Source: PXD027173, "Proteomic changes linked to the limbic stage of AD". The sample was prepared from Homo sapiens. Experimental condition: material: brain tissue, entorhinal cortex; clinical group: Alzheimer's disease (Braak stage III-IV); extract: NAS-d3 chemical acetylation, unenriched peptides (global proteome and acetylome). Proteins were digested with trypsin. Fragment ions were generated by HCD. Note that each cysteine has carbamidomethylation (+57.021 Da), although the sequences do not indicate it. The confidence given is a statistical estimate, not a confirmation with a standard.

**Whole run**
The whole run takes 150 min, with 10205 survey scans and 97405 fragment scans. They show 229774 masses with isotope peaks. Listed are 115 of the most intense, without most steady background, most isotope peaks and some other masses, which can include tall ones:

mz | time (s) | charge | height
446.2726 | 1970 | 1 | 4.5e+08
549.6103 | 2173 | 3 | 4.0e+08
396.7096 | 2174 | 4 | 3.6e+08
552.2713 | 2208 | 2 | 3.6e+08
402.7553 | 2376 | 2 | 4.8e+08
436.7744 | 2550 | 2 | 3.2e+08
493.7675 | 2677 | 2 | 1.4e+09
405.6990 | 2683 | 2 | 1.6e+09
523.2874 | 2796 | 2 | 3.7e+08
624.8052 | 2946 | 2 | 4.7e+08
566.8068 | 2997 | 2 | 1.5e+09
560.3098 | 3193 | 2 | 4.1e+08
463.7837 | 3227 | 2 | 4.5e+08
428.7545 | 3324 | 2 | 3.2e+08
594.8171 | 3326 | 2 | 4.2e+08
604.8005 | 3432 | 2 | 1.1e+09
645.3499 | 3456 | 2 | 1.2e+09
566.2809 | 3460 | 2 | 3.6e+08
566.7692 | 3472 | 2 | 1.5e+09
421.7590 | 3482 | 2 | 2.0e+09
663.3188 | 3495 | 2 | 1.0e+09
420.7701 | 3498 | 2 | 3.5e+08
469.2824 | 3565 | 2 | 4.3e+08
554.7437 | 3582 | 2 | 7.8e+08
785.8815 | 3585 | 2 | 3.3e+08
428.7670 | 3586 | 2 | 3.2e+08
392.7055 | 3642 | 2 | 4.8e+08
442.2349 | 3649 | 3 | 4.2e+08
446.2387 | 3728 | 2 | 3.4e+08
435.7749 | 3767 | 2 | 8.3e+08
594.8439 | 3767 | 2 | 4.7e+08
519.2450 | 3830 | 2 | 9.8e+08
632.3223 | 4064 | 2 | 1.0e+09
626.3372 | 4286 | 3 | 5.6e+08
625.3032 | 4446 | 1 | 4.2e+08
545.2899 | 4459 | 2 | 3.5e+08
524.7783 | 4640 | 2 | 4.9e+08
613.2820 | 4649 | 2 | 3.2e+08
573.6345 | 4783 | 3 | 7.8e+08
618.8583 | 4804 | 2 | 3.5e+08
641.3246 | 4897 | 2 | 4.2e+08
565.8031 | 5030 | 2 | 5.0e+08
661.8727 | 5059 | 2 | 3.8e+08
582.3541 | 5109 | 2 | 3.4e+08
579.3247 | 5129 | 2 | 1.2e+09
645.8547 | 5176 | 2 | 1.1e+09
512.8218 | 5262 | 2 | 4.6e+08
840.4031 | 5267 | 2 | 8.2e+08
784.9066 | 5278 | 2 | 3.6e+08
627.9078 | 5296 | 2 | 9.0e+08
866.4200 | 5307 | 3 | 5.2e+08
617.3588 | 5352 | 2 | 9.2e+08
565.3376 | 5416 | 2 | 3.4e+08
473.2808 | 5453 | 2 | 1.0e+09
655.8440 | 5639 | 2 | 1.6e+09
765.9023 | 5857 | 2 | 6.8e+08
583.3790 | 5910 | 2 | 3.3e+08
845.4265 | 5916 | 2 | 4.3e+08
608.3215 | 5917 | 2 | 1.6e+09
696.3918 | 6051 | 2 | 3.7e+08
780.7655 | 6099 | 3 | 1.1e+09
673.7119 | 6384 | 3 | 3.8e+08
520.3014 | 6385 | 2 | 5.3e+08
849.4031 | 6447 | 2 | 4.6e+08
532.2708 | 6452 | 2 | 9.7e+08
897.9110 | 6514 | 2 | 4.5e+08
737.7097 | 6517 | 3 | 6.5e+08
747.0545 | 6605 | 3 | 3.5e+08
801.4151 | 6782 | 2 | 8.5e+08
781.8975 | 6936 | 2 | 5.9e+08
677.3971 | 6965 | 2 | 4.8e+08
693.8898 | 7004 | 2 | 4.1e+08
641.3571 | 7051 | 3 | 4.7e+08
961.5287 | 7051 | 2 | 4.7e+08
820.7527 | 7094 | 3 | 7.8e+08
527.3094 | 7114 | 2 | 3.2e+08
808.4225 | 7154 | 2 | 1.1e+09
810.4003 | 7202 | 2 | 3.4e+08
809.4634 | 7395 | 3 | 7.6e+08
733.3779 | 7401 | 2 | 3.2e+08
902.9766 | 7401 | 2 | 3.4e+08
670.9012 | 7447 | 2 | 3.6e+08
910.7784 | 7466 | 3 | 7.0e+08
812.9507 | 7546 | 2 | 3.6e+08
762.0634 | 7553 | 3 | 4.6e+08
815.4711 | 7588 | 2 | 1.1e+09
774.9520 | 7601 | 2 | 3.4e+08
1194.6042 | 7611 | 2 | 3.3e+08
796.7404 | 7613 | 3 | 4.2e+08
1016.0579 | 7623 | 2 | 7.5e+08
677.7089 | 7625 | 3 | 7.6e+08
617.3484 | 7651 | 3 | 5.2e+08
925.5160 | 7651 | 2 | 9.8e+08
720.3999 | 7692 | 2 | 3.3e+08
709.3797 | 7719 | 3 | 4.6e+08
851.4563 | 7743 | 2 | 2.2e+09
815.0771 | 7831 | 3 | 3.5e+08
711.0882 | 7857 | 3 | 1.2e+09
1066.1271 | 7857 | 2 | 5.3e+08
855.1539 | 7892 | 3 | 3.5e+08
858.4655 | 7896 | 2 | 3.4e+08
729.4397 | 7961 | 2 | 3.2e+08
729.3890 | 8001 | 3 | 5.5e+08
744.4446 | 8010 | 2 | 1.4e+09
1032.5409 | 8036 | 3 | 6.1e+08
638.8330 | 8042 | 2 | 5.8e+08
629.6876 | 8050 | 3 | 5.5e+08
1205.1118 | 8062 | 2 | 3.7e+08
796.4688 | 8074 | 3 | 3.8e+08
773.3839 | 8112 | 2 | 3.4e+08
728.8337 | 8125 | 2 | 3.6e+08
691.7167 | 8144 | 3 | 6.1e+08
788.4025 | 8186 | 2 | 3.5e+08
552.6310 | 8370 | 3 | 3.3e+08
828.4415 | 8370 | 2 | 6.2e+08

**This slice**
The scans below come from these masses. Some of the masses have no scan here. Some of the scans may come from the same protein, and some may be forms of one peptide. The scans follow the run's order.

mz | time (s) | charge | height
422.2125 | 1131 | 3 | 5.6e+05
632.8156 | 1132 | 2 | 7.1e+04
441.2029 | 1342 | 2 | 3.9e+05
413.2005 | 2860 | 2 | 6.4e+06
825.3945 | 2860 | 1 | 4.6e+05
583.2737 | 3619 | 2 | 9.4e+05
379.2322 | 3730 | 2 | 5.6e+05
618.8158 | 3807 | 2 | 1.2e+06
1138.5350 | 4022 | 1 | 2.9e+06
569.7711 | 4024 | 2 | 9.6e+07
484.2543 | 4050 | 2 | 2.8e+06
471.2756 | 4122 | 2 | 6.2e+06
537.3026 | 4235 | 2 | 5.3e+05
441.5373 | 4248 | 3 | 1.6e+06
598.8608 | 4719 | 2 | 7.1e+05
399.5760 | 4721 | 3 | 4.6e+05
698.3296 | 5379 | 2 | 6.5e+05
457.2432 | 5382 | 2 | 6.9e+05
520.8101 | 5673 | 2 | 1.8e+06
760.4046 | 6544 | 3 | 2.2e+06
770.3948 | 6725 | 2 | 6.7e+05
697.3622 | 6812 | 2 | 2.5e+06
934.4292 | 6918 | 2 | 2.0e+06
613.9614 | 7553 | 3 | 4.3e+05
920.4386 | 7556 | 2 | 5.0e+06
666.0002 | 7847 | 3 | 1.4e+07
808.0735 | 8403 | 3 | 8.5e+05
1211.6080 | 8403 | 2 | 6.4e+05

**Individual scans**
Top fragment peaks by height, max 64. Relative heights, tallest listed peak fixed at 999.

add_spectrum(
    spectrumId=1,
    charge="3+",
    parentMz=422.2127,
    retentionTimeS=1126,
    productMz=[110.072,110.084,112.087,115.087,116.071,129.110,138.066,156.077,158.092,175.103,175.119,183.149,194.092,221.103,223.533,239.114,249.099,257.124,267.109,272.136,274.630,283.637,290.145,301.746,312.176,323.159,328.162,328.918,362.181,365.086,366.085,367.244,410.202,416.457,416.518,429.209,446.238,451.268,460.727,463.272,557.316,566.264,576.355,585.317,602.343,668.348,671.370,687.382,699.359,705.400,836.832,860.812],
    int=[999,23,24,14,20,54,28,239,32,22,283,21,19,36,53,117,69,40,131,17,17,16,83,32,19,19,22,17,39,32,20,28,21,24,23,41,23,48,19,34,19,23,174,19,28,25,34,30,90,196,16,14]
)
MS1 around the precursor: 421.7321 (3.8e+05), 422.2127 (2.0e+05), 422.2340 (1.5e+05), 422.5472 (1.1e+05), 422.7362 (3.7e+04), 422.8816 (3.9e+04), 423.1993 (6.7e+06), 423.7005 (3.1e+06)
First choice: RPIMSNHTATH, probability 99%
From: Alanine--tRNA ligase, cytoplasmic (AARS1, P49588)
Peaks accounted for: 110.07: Imm-H, 112.09: Imm-R-NH3, 138.07: y1-H2O, 156.08: y1, 175.12: b3-H2O++, 239.11: y2-H2O, 257.12: y2, 274.63: y5-H2O++, 283.64: y5++, 328.16: y3, 367.24: b3, 410.20: b7-NH3++, 429.21: y4, 460.73: b8-NH3++, 566.26: y5, 585.32: b5, 671.37: a6, 699.36: b6

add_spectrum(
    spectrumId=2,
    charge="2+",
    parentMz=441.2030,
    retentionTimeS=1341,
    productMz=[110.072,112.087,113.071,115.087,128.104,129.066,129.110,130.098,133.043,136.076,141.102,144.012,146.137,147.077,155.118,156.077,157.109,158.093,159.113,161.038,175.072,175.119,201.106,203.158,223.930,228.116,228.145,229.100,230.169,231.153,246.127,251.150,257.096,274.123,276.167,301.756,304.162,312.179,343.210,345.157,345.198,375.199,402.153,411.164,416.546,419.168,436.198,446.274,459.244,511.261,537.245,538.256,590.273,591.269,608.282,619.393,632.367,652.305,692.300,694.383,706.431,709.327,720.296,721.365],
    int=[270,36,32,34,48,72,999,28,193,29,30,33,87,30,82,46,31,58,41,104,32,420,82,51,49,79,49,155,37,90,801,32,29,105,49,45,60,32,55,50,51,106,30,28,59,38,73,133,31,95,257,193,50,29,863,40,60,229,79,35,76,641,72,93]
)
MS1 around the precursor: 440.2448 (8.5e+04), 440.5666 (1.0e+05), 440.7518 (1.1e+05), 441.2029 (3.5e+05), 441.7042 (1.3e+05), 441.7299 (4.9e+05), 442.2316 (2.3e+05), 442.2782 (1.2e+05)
First choice: CLATCTR, probability 99%
From: Pyridoxine-5'-phosphate oxidase (PNPO, Q9NVS9)
Peaks accounted for: 112.09: Imm-R-NH3, 133.04: a1, 157.11: y1-H2O, 158.09: y1-NH3, 175.12: y1, 246.13: a2, 274.12: b2, 276.17: y2, 345.16: b3, 419.17: y3-NH3, 436.20: y3, 537.25: y4, 590.27: y5-H2O, 608.28: y5, 721.37: y6

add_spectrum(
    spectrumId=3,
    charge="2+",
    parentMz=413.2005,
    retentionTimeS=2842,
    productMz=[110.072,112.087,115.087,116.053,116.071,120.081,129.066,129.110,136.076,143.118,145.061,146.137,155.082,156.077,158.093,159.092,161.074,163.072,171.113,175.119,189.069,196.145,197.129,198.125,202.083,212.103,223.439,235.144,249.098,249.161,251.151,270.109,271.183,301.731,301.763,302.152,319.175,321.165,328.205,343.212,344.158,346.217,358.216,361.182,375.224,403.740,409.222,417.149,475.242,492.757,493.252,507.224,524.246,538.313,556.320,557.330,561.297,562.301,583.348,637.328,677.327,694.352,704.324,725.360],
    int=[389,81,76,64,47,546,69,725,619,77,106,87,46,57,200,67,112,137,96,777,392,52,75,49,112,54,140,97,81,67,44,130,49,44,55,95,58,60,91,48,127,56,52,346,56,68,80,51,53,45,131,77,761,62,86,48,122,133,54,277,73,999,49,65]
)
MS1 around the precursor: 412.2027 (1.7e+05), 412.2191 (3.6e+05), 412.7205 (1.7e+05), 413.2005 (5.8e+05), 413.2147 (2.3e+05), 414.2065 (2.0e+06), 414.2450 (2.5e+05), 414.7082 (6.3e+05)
First choice: MGLYGER, probability 98%
From: Aspartate aminotransferase, mitochondrial (GOT2, P00505)
Peaks accounted for: 112.09: Imm-R-NH3, 136.08: Imm-Y, 143.12: int. GL-CO, 158.09: y1-NH3, 161.07: a2, 171.11: int. GL, 175.12: y1, 189.07: b2, 302.15: b3, 344.16: y3-NH3, 361.18: y3, 507.22: y4-NH3, 524.25: y4, 637.33: y5, 677.33: y6-NH3, 694.35: y6

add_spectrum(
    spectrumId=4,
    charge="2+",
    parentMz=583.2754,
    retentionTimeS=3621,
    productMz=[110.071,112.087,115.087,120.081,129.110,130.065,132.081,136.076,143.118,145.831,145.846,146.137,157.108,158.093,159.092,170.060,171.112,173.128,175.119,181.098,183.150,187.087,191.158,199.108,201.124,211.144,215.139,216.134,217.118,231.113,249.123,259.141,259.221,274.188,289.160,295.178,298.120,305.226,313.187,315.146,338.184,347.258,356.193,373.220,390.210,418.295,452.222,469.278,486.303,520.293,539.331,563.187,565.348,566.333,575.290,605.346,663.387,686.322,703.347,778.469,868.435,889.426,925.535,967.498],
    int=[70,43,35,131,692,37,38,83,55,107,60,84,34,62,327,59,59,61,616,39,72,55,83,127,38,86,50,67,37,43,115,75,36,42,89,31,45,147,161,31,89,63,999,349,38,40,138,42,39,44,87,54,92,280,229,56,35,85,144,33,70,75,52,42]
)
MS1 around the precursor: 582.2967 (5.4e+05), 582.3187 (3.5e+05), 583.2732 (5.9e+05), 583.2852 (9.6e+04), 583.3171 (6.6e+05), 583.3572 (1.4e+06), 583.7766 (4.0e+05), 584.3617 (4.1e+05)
First choice: EFWQGQTNR, probability 99%
From: Pyridoxine-5'-phosphate oxidase (PNPO, Q9NVS9)
Peaks accounted for: 112.09: Imm-R-NH3, 120.08: Imm-F, 157.11: y1-H2O, 158.09: y1-NH3, 159.09: Imm-W, 175.12: y1, 249.12: a2, 289.16: y2, 390.21: y3, 575.29: y5, 686.32: y6-NH3, 703.35: y6, 889.43: y7

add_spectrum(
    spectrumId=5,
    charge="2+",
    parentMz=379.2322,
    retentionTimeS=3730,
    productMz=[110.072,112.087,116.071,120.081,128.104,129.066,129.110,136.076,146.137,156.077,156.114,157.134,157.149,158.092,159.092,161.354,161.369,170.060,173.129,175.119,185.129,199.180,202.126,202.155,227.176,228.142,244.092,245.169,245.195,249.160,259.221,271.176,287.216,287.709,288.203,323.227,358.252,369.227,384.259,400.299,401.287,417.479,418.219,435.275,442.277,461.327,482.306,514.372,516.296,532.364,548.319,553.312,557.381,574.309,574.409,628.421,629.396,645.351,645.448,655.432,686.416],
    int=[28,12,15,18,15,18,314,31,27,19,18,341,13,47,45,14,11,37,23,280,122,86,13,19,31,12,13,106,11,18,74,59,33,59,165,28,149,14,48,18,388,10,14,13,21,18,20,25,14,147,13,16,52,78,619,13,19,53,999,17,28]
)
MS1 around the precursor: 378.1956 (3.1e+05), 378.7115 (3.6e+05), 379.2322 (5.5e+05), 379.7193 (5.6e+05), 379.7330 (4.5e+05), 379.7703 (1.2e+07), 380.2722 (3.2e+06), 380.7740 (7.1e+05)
First choice: AGDLLLR, probability 99%
From: Ubiquitin carboxyl-terminal hydrolase 24 (USP24, Q9UPU5)
Peaks accounted for: 112.09: Imm-R-NH3, 129.07: b2, 158.09: y1-NH3, 175.12: y1, 244.09: b3, 271.18: y2-NH3, 288.20: y2, 384.26: y3-NH3, 401.29: y3, 514.37: y4, 629.40: y5, 686.42: y6

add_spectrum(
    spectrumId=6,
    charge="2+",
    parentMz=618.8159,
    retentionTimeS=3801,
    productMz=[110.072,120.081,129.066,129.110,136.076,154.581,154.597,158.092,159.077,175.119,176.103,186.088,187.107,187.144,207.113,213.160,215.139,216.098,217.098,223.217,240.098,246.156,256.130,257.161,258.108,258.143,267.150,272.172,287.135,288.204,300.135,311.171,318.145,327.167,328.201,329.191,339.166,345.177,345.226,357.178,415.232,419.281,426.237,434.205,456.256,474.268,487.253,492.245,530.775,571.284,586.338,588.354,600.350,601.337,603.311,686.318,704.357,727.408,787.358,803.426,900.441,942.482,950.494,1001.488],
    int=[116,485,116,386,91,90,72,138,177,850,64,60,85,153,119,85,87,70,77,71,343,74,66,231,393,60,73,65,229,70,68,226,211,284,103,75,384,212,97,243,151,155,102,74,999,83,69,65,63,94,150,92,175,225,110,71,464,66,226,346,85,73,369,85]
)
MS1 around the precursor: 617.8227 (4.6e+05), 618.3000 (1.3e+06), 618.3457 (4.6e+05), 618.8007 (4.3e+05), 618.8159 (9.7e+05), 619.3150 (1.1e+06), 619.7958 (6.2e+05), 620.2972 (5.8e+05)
First choice: TGQFVTEEVAR, probability 99%
From: Saccharopine dehydrogenase-like oxidoreductase (SCCPDH, Q8NBX0)
Peaks accounted for: 120.08: Imm-F, 158.09: y1-NH3, 159.08: b2, 175.12: y1, 186.09: int. GQ, 246.16: y2, 287.14: b3, 328.20: y3-NH3, 345.23: y3, 434.21: b4, 456.26: y4-H2O, 474.27: y4, 530.78: y9-H2O++, 603.31: y5, 704.36: y6, 803.43: y7, 950.49: y8

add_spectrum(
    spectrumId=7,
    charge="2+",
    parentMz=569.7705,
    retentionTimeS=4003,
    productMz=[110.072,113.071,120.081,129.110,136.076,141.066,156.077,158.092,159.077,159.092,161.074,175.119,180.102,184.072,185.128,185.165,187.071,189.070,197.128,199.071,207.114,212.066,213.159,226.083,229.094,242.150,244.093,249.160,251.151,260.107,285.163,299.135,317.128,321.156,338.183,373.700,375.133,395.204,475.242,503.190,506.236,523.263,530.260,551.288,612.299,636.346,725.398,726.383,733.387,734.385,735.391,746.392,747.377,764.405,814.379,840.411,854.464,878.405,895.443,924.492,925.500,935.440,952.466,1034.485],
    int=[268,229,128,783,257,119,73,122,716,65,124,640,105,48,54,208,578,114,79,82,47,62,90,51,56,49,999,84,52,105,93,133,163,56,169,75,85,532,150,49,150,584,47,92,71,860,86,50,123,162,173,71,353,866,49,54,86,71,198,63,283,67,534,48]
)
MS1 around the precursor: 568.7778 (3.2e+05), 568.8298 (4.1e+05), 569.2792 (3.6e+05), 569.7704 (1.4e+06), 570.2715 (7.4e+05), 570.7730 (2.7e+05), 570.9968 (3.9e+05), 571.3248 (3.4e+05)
First choice: DAGMQLQGYR, probability 99%
From: Aspartate aminotransferase, mitochondrial (GOT2, P00505)
Peaks accounted for: 136.08: Imm-Y, 158.09: y1-NH3, 159.08: a2, 161.07: int. GM-CO, 175.12: y1, 187.07: b2, 189.07: int. GM, 226.08: b3-H2O, 242.15: int. QL, 244.09: b3, 260.11: int. MQ, 317.13: int. GMQ, 321.16: y2-NH3, 338.18: y2, 375.13: b4, 395.20: y3, 503.19: b5, 506.24: y4-NH3, 523.26: y4, 636.35: y5, 747.38: y6-NH3, 764.41: y6, 895.44: y7, 935.44: y8-NH3, 952.47: y8

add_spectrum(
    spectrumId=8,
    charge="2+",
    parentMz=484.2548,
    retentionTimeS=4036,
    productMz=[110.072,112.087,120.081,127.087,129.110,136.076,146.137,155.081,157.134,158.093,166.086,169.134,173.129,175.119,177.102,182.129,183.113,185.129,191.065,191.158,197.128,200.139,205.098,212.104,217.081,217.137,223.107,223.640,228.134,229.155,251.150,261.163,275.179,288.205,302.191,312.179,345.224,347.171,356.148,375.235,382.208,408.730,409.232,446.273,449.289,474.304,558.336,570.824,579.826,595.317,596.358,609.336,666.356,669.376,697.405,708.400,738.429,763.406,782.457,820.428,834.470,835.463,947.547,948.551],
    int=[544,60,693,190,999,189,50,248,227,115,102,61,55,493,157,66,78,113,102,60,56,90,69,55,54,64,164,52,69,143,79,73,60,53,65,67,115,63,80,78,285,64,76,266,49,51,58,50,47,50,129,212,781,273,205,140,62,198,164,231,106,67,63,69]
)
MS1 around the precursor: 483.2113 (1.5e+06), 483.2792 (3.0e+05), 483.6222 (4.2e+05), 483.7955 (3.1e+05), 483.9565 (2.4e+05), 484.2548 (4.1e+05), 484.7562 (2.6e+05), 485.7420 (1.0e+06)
First choice: FGPGYTGIR, probability 99%
From: Ubiquitin carboxyl-terminal hydrolase 5 (USP5, P45974)
Peaks accounted for: 112.09: Imm-R-NH3, 120.08: Imm-F, 136.08: Imm-Y, 158.09: y1-NH3, 175.12: y1, 177.10: a2, 205.10: b2, 212.10: int. GPG, 223.64: y4++, 288.21: y2, 345.22: y3, 382.21: y7++, 446.27: y4, 609.34: y5, 666.36: y6, 763.41: y7, 820.43: y8

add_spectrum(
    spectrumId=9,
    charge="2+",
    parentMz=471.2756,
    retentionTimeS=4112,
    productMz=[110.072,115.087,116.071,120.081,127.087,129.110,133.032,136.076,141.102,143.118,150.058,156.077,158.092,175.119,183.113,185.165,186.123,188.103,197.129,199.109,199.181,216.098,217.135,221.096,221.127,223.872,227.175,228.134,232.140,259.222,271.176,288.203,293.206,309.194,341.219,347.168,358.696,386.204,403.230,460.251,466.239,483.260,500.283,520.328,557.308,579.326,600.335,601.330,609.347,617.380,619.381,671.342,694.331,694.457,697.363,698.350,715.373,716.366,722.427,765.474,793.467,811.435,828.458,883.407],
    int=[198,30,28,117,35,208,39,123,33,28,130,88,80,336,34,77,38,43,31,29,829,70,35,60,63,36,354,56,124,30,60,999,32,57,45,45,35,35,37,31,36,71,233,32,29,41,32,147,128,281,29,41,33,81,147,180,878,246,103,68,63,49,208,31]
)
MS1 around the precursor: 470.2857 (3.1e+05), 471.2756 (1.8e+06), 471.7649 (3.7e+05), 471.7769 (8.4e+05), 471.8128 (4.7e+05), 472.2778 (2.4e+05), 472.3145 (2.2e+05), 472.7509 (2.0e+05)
First choice: ILNTPDLR, probability 99%
From: Aspartate aminotransferase, mitochondrial (GOT2, P00505)
Peaks accounted for: 158.09: y1-NH3, 175.12: y1, 188.10: int. NT-CO, 199.11: int. TP, 199.18: a2, 216.10: int. NT, 227.18: b2, 228.13: int. LN, 271.18: y2-NH3, 288.20: y2, 341.22: b3, 386.20: y3-NH3, 403.23: y3, 483.26: y4-NH3, 500.28: y4, 601.33: y5, 697.36: y6-H2O, 698.35: y6-NH3, 715.37: y6, 811.44: y7-NH3, 828.46: y7

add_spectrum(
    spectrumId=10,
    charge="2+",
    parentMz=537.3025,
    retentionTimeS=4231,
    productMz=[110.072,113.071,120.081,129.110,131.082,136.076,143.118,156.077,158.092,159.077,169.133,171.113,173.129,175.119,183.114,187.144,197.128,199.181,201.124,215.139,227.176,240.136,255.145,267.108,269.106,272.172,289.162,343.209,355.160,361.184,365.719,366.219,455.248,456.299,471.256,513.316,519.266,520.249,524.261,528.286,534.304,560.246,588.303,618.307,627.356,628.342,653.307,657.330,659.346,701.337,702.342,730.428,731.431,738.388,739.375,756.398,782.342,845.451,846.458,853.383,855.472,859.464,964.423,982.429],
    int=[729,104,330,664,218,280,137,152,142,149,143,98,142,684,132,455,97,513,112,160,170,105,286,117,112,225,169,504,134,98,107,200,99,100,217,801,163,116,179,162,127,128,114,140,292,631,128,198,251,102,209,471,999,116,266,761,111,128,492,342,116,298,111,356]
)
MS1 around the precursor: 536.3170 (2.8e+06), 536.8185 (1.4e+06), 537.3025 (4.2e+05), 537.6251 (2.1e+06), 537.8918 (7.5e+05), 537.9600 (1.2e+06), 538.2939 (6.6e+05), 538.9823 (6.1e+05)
First choice: TITVALADGGR, probability 65%
From: Alanine--tRNA ligase, cytoplasmic (AARS1, P49588), if the peptide is right
Peaks accounted for: 158.09: y1-NH3, 175.12: y1, 187.14: a2, 197.13: b2-H2O, 215.14: b2, 289.16: y3, 659.35: y7, 859.46: y9

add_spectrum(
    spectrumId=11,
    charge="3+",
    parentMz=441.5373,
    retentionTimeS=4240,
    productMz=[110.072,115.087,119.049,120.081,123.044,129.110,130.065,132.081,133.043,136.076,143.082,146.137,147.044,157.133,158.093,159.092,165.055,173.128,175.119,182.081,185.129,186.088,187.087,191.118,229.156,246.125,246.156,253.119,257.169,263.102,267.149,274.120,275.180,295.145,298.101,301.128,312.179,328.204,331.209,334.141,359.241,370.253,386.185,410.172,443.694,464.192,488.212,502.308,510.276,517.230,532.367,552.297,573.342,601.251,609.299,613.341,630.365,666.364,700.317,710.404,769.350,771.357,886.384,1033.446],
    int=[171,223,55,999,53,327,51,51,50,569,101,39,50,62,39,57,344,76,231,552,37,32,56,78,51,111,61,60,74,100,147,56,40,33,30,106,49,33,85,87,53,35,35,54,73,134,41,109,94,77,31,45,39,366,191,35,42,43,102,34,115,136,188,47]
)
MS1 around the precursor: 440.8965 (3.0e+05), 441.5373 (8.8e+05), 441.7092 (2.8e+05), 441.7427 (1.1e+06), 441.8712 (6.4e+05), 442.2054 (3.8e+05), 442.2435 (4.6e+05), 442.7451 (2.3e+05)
First choice: AAFFDAVHCER, probability 99%
From: Uncharacterized protein KIAA0513 (KIAA0513, O60268)
Peaks accounted for: 110.07: Imm-H, 115.09: a2, 120.08: Imm-F, 133.04: Imm-C(cam), 143.08: b2, 158.09: y1-NH3, 175.12: y1, 263.10: int. FD, 267.15: int. FF-CO, 295.15: int. FF, 301.13: y4++, 334.14: int. FDA, 386.19: y6++, 410.17: int. FFD, 443.69: y7++, 464.19: y3, 517.23: y8++, 601.25: y4, 700.32: y5, 771.36: y6, 886.38: y7, 1033.45: y8

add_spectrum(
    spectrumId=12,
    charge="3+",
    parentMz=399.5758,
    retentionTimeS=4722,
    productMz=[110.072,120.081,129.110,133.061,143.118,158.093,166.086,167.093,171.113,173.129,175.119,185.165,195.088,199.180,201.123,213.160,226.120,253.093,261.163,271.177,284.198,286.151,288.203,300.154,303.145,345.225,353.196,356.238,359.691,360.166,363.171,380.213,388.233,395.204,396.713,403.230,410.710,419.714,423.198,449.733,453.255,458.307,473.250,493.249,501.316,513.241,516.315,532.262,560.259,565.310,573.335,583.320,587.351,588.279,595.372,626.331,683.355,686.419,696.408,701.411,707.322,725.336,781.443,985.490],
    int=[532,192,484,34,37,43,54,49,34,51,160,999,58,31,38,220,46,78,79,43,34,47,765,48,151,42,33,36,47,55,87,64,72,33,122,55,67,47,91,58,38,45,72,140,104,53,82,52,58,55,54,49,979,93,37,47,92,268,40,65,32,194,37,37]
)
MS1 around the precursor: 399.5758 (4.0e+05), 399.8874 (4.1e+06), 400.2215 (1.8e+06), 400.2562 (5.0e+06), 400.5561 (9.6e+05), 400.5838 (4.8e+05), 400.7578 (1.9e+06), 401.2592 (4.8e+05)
First choice: REPLSLINVR, probability 90%
From: Serine/threonine-protein phosphatase PGAM5, mitochondrial (PGAM5, Q96HS1)
Peaks accounted for: 158.09: y1-NH3, 175.12: y1, 286.15: b2, 388.23: y3, 501.32: y4, 565.31: b5-H2O, 583.32: b5, 696.41: b6
Further peaks fit a co-eluting peptide: IVALDLR (2+, m/z 400.26): 213.16: b2, 284.20: b3, 288.20: y2, 403.23: y3, 516.32: y4, 587.35: y5, 686.42: y6

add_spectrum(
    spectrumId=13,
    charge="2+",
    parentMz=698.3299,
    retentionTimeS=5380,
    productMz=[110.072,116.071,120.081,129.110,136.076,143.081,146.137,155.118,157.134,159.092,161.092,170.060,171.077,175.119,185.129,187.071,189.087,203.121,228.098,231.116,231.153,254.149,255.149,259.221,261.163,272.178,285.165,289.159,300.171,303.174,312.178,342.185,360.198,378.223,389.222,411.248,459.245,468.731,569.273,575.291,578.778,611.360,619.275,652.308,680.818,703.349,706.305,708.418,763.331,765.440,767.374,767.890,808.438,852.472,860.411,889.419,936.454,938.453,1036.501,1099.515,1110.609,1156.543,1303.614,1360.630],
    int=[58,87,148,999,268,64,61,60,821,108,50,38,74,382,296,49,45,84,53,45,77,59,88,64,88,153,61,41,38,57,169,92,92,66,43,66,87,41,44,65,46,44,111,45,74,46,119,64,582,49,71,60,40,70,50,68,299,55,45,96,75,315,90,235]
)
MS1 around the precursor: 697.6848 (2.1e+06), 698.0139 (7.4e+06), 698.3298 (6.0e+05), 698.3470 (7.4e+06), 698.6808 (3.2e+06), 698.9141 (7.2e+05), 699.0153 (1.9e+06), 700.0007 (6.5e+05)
Compared with scan 4, the neutral mass is about 230.11 Da heavier. The peaks in common include scan 4's y1, y2, y5, y6 and y7.
First choice: VMEFWQGQTNR, probability 90%
From: Pyridoxine-5'-phosphate oxidase (PNPO, Q9NVS9)
Peaks accounted for: 120.08: Imm-F, 159.09: Imm-W, 175.12: y1, 203.12: a2, 231.12: b2, 289.16: y2, 575.29: y5, 703.35: y6, 889.42: y7, 1036.50: y8

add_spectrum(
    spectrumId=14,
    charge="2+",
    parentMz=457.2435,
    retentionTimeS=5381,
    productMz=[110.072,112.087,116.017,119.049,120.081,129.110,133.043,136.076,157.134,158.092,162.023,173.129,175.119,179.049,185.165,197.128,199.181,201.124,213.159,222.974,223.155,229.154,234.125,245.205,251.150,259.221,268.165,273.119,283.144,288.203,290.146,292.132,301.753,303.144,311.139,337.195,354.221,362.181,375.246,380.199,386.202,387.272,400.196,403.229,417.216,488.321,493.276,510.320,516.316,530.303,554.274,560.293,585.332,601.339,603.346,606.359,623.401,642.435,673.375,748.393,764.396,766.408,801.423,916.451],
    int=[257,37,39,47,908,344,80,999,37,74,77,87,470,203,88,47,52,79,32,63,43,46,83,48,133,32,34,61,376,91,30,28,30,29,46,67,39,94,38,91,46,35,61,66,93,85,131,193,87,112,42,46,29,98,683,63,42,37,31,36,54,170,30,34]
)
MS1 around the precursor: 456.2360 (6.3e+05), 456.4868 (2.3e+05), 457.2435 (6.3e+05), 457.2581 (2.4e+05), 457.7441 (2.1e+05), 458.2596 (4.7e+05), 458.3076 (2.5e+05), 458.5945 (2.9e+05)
First choice: FYSLLDR, probability 99%
From: Oligophrenin-1 (OPHN1, O60890)
Peaks accounted for: 112.09: Imm-R-NH3, 120.08: Imm-F, 136.08: Imm-Y, 158.09: y1-NH3, 173.13: int. SL-CO, 175.12: y1, 201.12: int. SL, 273.12: y2-NH3, 283.14: a2, 290.15: y2, 311.14: b2, 386.20: y3-NH3, 403.23: y3, 516.32: y4, 585.33: y5-H2O, 603.35: y5, 748.39: y6-H2O, 766.41: y6

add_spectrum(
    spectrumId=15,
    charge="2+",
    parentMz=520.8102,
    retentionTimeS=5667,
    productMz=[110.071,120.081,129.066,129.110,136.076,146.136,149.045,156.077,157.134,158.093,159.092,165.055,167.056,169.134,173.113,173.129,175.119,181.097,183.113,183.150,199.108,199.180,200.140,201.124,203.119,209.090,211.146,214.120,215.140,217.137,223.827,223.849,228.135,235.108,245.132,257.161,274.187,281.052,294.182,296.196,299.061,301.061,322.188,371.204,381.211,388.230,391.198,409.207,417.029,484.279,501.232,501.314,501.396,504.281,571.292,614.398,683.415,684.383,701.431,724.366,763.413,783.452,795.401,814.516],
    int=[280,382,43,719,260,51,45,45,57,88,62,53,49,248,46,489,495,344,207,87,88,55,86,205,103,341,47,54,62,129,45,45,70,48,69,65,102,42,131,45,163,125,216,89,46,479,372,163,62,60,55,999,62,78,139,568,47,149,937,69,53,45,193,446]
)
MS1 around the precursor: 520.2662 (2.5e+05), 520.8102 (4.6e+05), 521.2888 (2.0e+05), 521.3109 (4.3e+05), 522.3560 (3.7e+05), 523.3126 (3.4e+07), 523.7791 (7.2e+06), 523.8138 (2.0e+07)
Compared with scan 12, the neutral mass is about 156.10 Da lighter. The peaks in common include scan 12's y1, y3 and y4.
First choice: EPLSLINVR, probability 99%
From: Serine/threonine-protein phosphatase PGAM5, mitochondrial (PGAM5, Q96HS1)
Peaks accounted for: 158.09: y1-NH3, 173.13: int. LS-CO, 175.12: y1, 183.11: int. LS-H2O, 183.15: int. PL-CO, 199.11: a2, 200.14: int. IN-CO, 201.12: int. LS, 209.09: b2-H2O, 211.15: int. PL, 214.12: int. NV, 228.14: int. IN, 257.16: y2-NH3, 274.19: y2, 371.20: y3-NH3, 388.23: y3, 409.21: b4-H2O, 501.31: y4, 614.40: y5, 683.42: y6-H2O, 701.43: y6, 814.52: y7

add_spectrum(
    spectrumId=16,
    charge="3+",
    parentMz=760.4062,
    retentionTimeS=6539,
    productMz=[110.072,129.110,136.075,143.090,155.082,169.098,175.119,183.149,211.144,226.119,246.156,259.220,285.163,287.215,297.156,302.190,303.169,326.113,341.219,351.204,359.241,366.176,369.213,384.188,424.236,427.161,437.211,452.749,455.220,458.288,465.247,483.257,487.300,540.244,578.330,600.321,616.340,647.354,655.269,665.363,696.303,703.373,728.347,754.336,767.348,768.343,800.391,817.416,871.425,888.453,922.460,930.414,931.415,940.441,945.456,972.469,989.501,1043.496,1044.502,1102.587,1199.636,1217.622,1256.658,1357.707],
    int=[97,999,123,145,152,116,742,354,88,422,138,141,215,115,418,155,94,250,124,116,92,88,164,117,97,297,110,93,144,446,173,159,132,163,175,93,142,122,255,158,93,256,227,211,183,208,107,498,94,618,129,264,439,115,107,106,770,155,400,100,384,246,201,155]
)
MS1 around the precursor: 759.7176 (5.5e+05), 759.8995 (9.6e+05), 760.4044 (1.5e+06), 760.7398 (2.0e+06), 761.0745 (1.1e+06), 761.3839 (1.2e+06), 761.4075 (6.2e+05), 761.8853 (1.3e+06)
First choice: SAPQAPALSVTGPITANSEQIAR, probability 98%
From: TOM1-like protein 2 (TOM1L2, Q6ZVM7)
Peaks accounted for: 175.12: y1, 246.16: y2, 297.16: int. APQ, 359.24: y3, 366.18: b4-H2O, 369.21: int. PALS, 384.19: b4, 437.21: b5-H2O, 455.22: b5, 465.25: int. PQAPA, 487.30: y4, 578.33: int. PQAPAL, 600.32: y11++, 616.34: y5, 703.37: y6, 800.39: y7-NH3, 817.42: y7, 871.43: y8-NH3, 888.45: y8, 972.47: y9-NH3, 989.50: y9, 1102.59: y10, 1199.64: y11, 1256.66: y12, 1357.71: y13

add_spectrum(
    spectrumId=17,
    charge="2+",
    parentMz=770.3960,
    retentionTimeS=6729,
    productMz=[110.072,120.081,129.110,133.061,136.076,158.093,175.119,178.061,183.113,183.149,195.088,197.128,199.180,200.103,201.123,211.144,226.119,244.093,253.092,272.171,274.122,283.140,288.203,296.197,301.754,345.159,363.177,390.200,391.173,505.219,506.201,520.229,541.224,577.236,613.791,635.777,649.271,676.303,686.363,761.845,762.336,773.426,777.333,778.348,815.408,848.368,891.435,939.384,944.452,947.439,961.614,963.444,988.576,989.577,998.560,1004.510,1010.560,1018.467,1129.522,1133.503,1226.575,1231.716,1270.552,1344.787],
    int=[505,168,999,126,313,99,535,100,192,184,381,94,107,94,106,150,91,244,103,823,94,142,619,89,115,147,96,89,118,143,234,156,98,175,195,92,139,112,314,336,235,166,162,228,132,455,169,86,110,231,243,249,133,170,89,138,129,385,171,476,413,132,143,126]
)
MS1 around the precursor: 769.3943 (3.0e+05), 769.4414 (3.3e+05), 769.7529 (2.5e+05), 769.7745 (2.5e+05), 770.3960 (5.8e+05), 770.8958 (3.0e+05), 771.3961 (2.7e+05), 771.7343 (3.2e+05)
First choice: VTLPGQEEPWDIR, probability 98%
From: Ubiquitin-related modifier 1 (URM1, Q9BTM9)
Peaks accounted for: 158.09: y1-NH3, 175.12: y1, 183.11: b2-H2O, 201.12: b2, 283.14: int. PGQ, 288.20: y2, 296.20: b3-H2O, 541.22: int. PGQEE, 613.79: y10++, 686.36: y5, 815.41: y6, 944.45: y7, 1129.52: y9, 1226.58: y10

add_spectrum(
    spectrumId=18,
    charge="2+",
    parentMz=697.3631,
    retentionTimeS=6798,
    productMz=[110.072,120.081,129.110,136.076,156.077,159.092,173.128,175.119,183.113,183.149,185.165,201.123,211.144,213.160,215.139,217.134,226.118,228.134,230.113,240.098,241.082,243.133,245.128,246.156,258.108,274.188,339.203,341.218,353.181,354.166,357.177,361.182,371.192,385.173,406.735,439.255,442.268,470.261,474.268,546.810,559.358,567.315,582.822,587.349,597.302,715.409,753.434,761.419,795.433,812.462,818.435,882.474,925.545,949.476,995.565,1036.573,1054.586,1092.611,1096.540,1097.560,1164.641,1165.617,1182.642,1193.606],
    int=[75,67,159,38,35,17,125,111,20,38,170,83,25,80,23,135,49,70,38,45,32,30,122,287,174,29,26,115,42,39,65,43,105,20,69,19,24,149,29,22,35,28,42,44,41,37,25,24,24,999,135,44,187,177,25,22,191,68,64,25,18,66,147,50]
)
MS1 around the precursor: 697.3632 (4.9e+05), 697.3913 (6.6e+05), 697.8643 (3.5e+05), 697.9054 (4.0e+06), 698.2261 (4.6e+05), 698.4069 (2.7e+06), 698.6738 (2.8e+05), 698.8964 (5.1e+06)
First choice: SIPFMGSDVSVVR, probability 99%
From: Saccharopine dehydrogenase-like oxidoreductase (SCCPDH, Q8NBX0)
Peaks accounted for: 120.08: Imm-F, 173.13: a2, 175.12: y1, 183.11: b2-H2O, 201.12: b2, 274.19: y2, 559.36: y5, 597.30: y11++, 761.42: y7, 818.44: y8, 949.48: y9, 1096.54: y10, 1193.61: y11

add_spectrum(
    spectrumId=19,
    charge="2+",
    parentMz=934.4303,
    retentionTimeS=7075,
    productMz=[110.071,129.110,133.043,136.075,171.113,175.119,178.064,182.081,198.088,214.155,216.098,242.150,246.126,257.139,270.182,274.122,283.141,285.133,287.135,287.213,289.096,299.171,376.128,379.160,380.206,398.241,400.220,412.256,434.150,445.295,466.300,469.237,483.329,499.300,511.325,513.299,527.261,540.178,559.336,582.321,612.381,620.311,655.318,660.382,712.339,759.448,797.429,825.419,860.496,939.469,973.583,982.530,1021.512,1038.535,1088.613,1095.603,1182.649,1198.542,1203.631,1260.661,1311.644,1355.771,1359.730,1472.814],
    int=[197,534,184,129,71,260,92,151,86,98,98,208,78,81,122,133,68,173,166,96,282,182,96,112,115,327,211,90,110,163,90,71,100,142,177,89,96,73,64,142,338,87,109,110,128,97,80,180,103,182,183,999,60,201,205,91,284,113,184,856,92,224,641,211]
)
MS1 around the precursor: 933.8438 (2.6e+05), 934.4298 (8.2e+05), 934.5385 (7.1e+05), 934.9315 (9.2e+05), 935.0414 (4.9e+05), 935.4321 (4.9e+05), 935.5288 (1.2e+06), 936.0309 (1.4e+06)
First choice: HFIEQGINVCLCQSY, probability 99%
From: Aspartate aminotransferase, mitochondrial (GOT2, P00505)
Peaks accounted for: 110.07: Imm-H, 133.04: Imm-C(cam), 136.08: Imm-Y, 182.08: y1, 257.14: a2, 285.13: b2, 379.16: y3-H2O, 380.21: b3-H2O, 527.26: b4, 540.18: y4-NH3, 655.32: b5, 712.34: b6, 797.43: a7, 825.42: b7, 939.47: b8, 1021.51: b9-NH3, 1038.54: b9, 1311.64: b11

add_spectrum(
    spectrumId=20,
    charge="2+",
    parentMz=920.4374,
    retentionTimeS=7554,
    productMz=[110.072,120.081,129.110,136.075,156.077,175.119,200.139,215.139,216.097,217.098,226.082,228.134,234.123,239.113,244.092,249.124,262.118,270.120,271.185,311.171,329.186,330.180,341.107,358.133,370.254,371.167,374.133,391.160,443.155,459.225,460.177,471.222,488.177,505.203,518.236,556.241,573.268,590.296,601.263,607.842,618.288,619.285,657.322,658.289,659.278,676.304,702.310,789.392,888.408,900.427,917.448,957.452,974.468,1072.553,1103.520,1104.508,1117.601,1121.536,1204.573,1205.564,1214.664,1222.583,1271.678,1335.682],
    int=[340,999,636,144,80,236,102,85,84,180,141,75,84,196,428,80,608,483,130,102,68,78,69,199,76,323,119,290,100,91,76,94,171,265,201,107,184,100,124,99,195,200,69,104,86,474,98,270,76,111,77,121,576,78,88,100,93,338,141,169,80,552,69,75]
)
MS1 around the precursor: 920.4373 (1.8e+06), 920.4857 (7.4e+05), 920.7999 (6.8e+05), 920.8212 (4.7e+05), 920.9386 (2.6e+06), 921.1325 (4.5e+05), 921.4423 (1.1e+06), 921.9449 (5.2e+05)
First choice: FNENITFGQLGTFTHN, probability 99%
From: Uncharacterized protein KIAA0513 (KIAA0513, O60268)
Peaks accounted for: 110.07: Imm-H, 120.08: Imm-F, 200.14: int. NI-CO, 215.14: int. IT, 216.10: int. NE-CO, 226.08: int. NE-H2O, 228.13: int. NI, 234.12: a2, 239.11: int. TH, 244.09: int. NE, 249.12: int. TF, 262.12: b2, 270.12: y2, 358.13: int. NEN, 371.17: y3, 374.13: b3-NH3, 391.16: b3, 459.23: y8++, 471.22: int. NENI, 488.18: b4-NH3, 505.20: b4, 518.24: y4, 590.30: a5, 601.26: b5-NH3, 618.29: b5, 619.29: y5, 658.29: y6-H2O, 659.28: y6-NH3, 676.30: y6, 702.31: b6-NH3, 789.39: y7, 900.43: y8-NH3, 917.45: y8, 974.47: y9, 1103.52: y10-H2O, 1104.51: y10-NH3, 1121.54: y10, 1204.57: b11-NH3, 1205.56: y11-NH3, 1222.58: y11

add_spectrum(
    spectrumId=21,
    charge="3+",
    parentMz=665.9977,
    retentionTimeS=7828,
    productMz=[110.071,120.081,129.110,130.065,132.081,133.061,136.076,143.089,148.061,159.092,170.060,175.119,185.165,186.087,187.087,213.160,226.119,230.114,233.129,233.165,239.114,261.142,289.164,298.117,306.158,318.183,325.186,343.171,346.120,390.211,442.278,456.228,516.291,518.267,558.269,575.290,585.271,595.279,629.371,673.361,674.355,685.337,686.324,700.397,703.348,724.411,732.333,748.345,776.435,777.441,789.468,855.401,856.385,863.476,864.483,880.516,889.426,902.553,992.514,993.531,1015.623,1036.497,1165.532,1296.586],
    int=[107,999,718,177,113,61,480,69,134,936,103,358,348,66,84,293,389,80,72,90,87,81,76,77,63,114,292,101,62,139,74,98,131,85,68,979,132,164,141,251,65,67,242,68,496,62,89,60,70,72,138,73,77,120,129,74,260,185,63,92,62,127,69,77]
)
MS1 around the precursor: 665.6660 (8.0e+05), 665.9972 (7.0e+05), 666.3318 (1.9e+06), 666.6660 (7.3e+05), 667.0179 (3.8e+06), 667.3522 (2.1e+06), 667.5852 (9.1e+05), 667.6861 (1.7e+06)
Relative to scan 13, the neutral mass is about 600.33 Da heavier. Recurring here: scan 13's y1, y2, y5, y6, y7 and y8.
First choice: VLYPQVMEFWQGQTNR, probability 99%
From: Pyridoxine-5'-phosphate oxidase (PNPO, Q9NVS9)
Peaks accounted for: 120.08: Imm-F, 136.08: Imm-Y, 159.09: Imm-W, 175.12: y1, 185.17: a2, 186.09: int. QG, 213.16: b2, 226.12: int. PQ, 230.11: int. QT, 289.16: y2, 325.19: int. PQV, 343.17: y6-H2O++, 390.21: y3, 456.23: int. PQVM, 518.27: y4, 558.27: y5-NH3, 575.29: y5, 585.27: int. PQVME, 595.28: y14+++, 685.34: y6-H2O, 686.32: y6-NH3, 700.40: b6, 703.35: y6, 889.43: y7, 1036.50: y8, 1165.53: y9, 1296.59: y10

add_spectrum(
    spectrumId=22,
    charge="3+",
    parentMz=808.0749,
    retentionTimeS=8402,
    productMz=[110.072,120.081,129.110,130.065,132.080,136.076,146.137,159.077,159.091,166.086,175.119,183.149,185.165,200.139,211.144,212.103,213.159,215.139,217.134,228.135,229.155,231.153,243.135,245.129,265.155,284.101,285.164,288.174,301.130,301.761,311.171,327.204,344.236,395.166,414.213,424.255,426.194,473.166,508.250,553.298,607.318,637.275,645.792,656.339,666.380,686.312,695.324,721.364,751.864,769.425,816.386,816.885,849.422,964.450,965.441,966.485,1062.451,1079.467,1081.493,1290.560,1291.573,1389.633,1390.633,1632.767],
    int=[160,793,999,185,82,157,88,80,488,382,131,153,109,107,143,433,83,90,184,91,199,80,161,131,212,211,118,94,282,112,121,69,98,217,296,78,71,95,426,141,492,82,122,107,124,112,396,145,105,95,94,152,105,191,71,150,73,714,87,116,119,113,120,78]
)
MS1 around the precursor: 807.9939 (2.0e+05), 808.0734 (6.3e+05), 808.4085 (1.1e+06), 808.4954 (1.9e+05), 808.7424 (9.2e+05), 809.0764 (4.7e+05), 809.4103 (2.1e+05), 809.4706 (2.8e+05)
First choice: DAAHLVNQDDPNVLEIWNLVF, probability 99%
From: Alanine--tRNA ligase, cytoplasmic (AARS1, P49588)
Peaks accounted for: 110.07: Imm-H, 120.08: Imm-F, 159.08: a2, 159.09: Imm-W, 166.09: y1, 185.17: int. LV-CO, 200.14: int. NL-CO, 212.10: int. PN, 213.16: int. LV, 215.14: int. LE-CO, 228.14: int. NL, 243.14: int. LE, 265.16: y2, 301.13: int. WN, 311.17: int. PNV, 327.20: int. LVN, 395.17: b4, 414.21: int. IWN, 424.26: int. PNVL, 473.17: int. NQDD, 508.25: b5, 553.30: int. PNVLE, 607.32: b6, 637.28: b12-NH3++, 645.79: b12++, 666.38: int. PNVLEI, 686.31: b13-H2O++, 695.32: b13++, 721.36: b7, 751.86: b14++, 816.39: b15++, 816.89: b15++ 13C, 849.42: b8, 964.45: b9, 1062.45: b10-NH3, 1079.47: b10, 1290.56: b12, 1291.57: b12 13C, 1389.63: b13, 1390.63: b13 13C

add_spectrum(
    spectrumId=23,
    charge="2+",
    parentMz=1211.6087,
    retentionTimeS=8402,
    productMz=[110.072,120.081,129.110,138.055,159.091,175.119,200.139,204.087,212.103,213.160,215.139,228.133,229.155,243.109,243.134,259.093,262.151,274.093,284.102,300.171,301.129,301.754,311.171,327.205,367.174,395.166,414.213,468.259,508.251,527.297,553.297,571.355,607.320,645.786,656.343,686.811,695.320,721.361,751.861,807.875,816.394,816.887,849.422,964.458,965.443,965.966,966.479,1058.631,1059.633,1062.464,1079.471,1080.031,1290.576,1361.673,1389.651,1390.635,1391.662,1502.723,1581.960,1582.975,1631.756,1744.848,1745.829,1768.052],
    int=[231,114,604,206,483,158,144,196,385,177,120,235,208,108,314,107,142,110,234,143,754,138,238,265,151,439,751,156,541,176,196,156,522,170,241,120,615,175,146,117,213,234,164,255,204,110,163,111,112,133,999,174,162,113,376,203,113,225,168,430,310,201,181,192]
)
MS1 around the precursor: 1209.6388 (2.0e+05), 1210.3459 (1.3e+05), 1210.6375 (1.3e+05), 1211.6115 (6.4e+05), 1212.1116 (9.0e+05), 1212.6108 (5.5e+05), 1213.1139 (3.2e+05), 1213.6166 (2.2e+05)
The same neutral mass as scan 22, at another charge and at about the same time. Shared peaks include scan 22's b9, b10, b12, b12++, b13, b13++, b14++ and b15++.
First choice: DAAHLVNQDDPNVLEIWNLVF, probability 99%
From: Alanine--tRNA ligase, cytoplasmic (AARS1, P49588)
Peaks accounted for: 110.07: Imm-H, 120.08: Imm-F, 159.09: Imm-W, 200.14: int. NL-CO, 212.10: int. PN, 213.16: int. LV, 215.14: int. LE-CO, 228.13: int. NL, 243.11: int. NQ, 243.13: int. LE, 300.17: int. IW, 301.13: int. WN, 311.17: int. PNV, 367.17: a4, 395.17: b4, 414.21: int. IWN, 508.25: b5, 527.30: int. IWNL, 553.30: int. PNVLE, 607.32: b6, 645.79: b12++, 686.81: b13-NH3++, 695.32: b13++, 721.36: b7, 751.86: b14++, 807.88: b15-NH3++, 816.39: b15++, 849.42: b8, 964.46: b9, 965.97: b17++, 1062.46: b10-NH3, 1079.47: b10, 1290.58: b12, 1389.65: b13, 1502.72: b14, 1631.76: b15, 1744.85: b16

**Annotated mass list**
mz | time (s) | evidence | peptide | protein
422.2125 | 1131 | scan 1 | RPIMSNHTATH | AARS1
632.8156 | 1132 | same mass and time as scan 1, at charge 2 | RPIMSNHTATH | AARS1
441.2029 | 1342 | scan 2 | CLATCTR | PNPO
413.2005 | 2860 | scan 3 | MGLYGER | GOT2
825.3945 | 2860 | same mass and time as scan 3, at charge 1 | MGLYGER | GOT2
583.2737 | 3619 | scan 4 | EFWQGQTNR | PNPO
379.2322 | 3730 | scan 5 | AGDLLLR | USP24
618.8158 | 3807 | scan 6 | TGQFVTEEVAR | SCCPDH
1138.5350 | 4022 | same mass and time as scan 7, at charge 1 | DAGMQLQGYR | GOT2
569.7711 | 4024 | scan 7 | DAGMQLQGYR | GOT2
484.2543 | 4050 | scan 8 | FGPGYTGIR | USP5
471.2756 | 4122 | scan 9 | ILNTPDLR | GOT2
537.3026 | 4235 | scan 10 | TITVALADGGR (uncertain) | AARS1, if the peptide is right
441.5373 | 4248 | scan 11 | AAFFDAVHCER | KIAA0513
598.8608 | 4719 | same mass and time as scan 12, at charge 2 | REPLSLINVR | PGAM5
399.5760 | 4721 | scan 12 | REPLSLINVR | PGAM5
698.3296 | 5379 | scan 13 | VMEFWQGQTNR | PNPO
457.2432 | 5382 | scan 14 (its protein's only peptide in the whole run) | FYSLLDR | OPHN1 (rests on one peptide)
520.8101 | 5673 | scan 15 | EPLSLINVR | PGAM5
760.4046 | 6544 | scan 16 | SAPQAPALSVTGPITANSEQIAR | TOM1L2
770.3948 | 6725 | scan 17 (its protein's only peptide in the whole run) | VTLPGQEEPWDIR | URM1 (rests on one peptide)
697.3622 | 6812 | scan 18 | SIPFMGSDVSVVR | SCCPDH
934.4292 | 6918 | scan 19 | HFIEQGINVCLCQSY | GOT2
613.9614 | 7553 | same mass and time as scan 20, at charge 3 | FNENITFGQLGTFTHN | KIAA0513
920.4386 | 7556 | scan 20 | FNENITFGQLGTFTHN | KIAA0513
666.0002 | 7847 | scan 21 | VLYPQVMEFWQGQTNR | PNPO
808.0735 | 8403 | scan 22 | DAAHLVNQDDPNVLEIWNLVF | AARS1
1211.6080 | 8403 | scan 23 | DAAHLVNQDDPNVLEIWNLVF | AARS1

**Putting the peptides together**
- Scans 1, 22 and 23: 2 peptides of Alanine--tRNA ligase, cytoplasmic (AARS1, P49588). These scans cover residues 199-219 and 599-609 of its 968 residues. Scan 10 may belong here too.
- Scans 2, 4, 13 and 21: 4 peptides of Pyridoxine-5'-phosphate oxidase (PNPO, Q9NVS9). These scans cover residues 82-88 and 210-225 of its 261 residues.
- Scans 3, 7, 9 and 19: 4 peptides of Aspartate aminotransferase, mitochondrial (GOT2, P00505). These scans cover residues 171-180, 263-277, 281-287 and 330-337 of its 430 residues.
- Scans 6 and 18: 2 peptides of Saccharopine dehydrogenase-like oxidoreductase (SCCPDH, Q8NBX0). These scans cover residues 19-29 and 245-257 of its 429 residues.
- Scans 11 and 20: 2 peptides of Uncharacterized protein KIAA0513 (KIAA0513, O60268). These scans cover residues 309-319 and 354-369 of its 411 residues.
- Scans 12 and 15: 2 peptides of Serine/threonine-protein phosphatase PGAM5, mitochondrial (PGAM5, Q96HS1). These scans cover residues 65-74 of its 289 residues.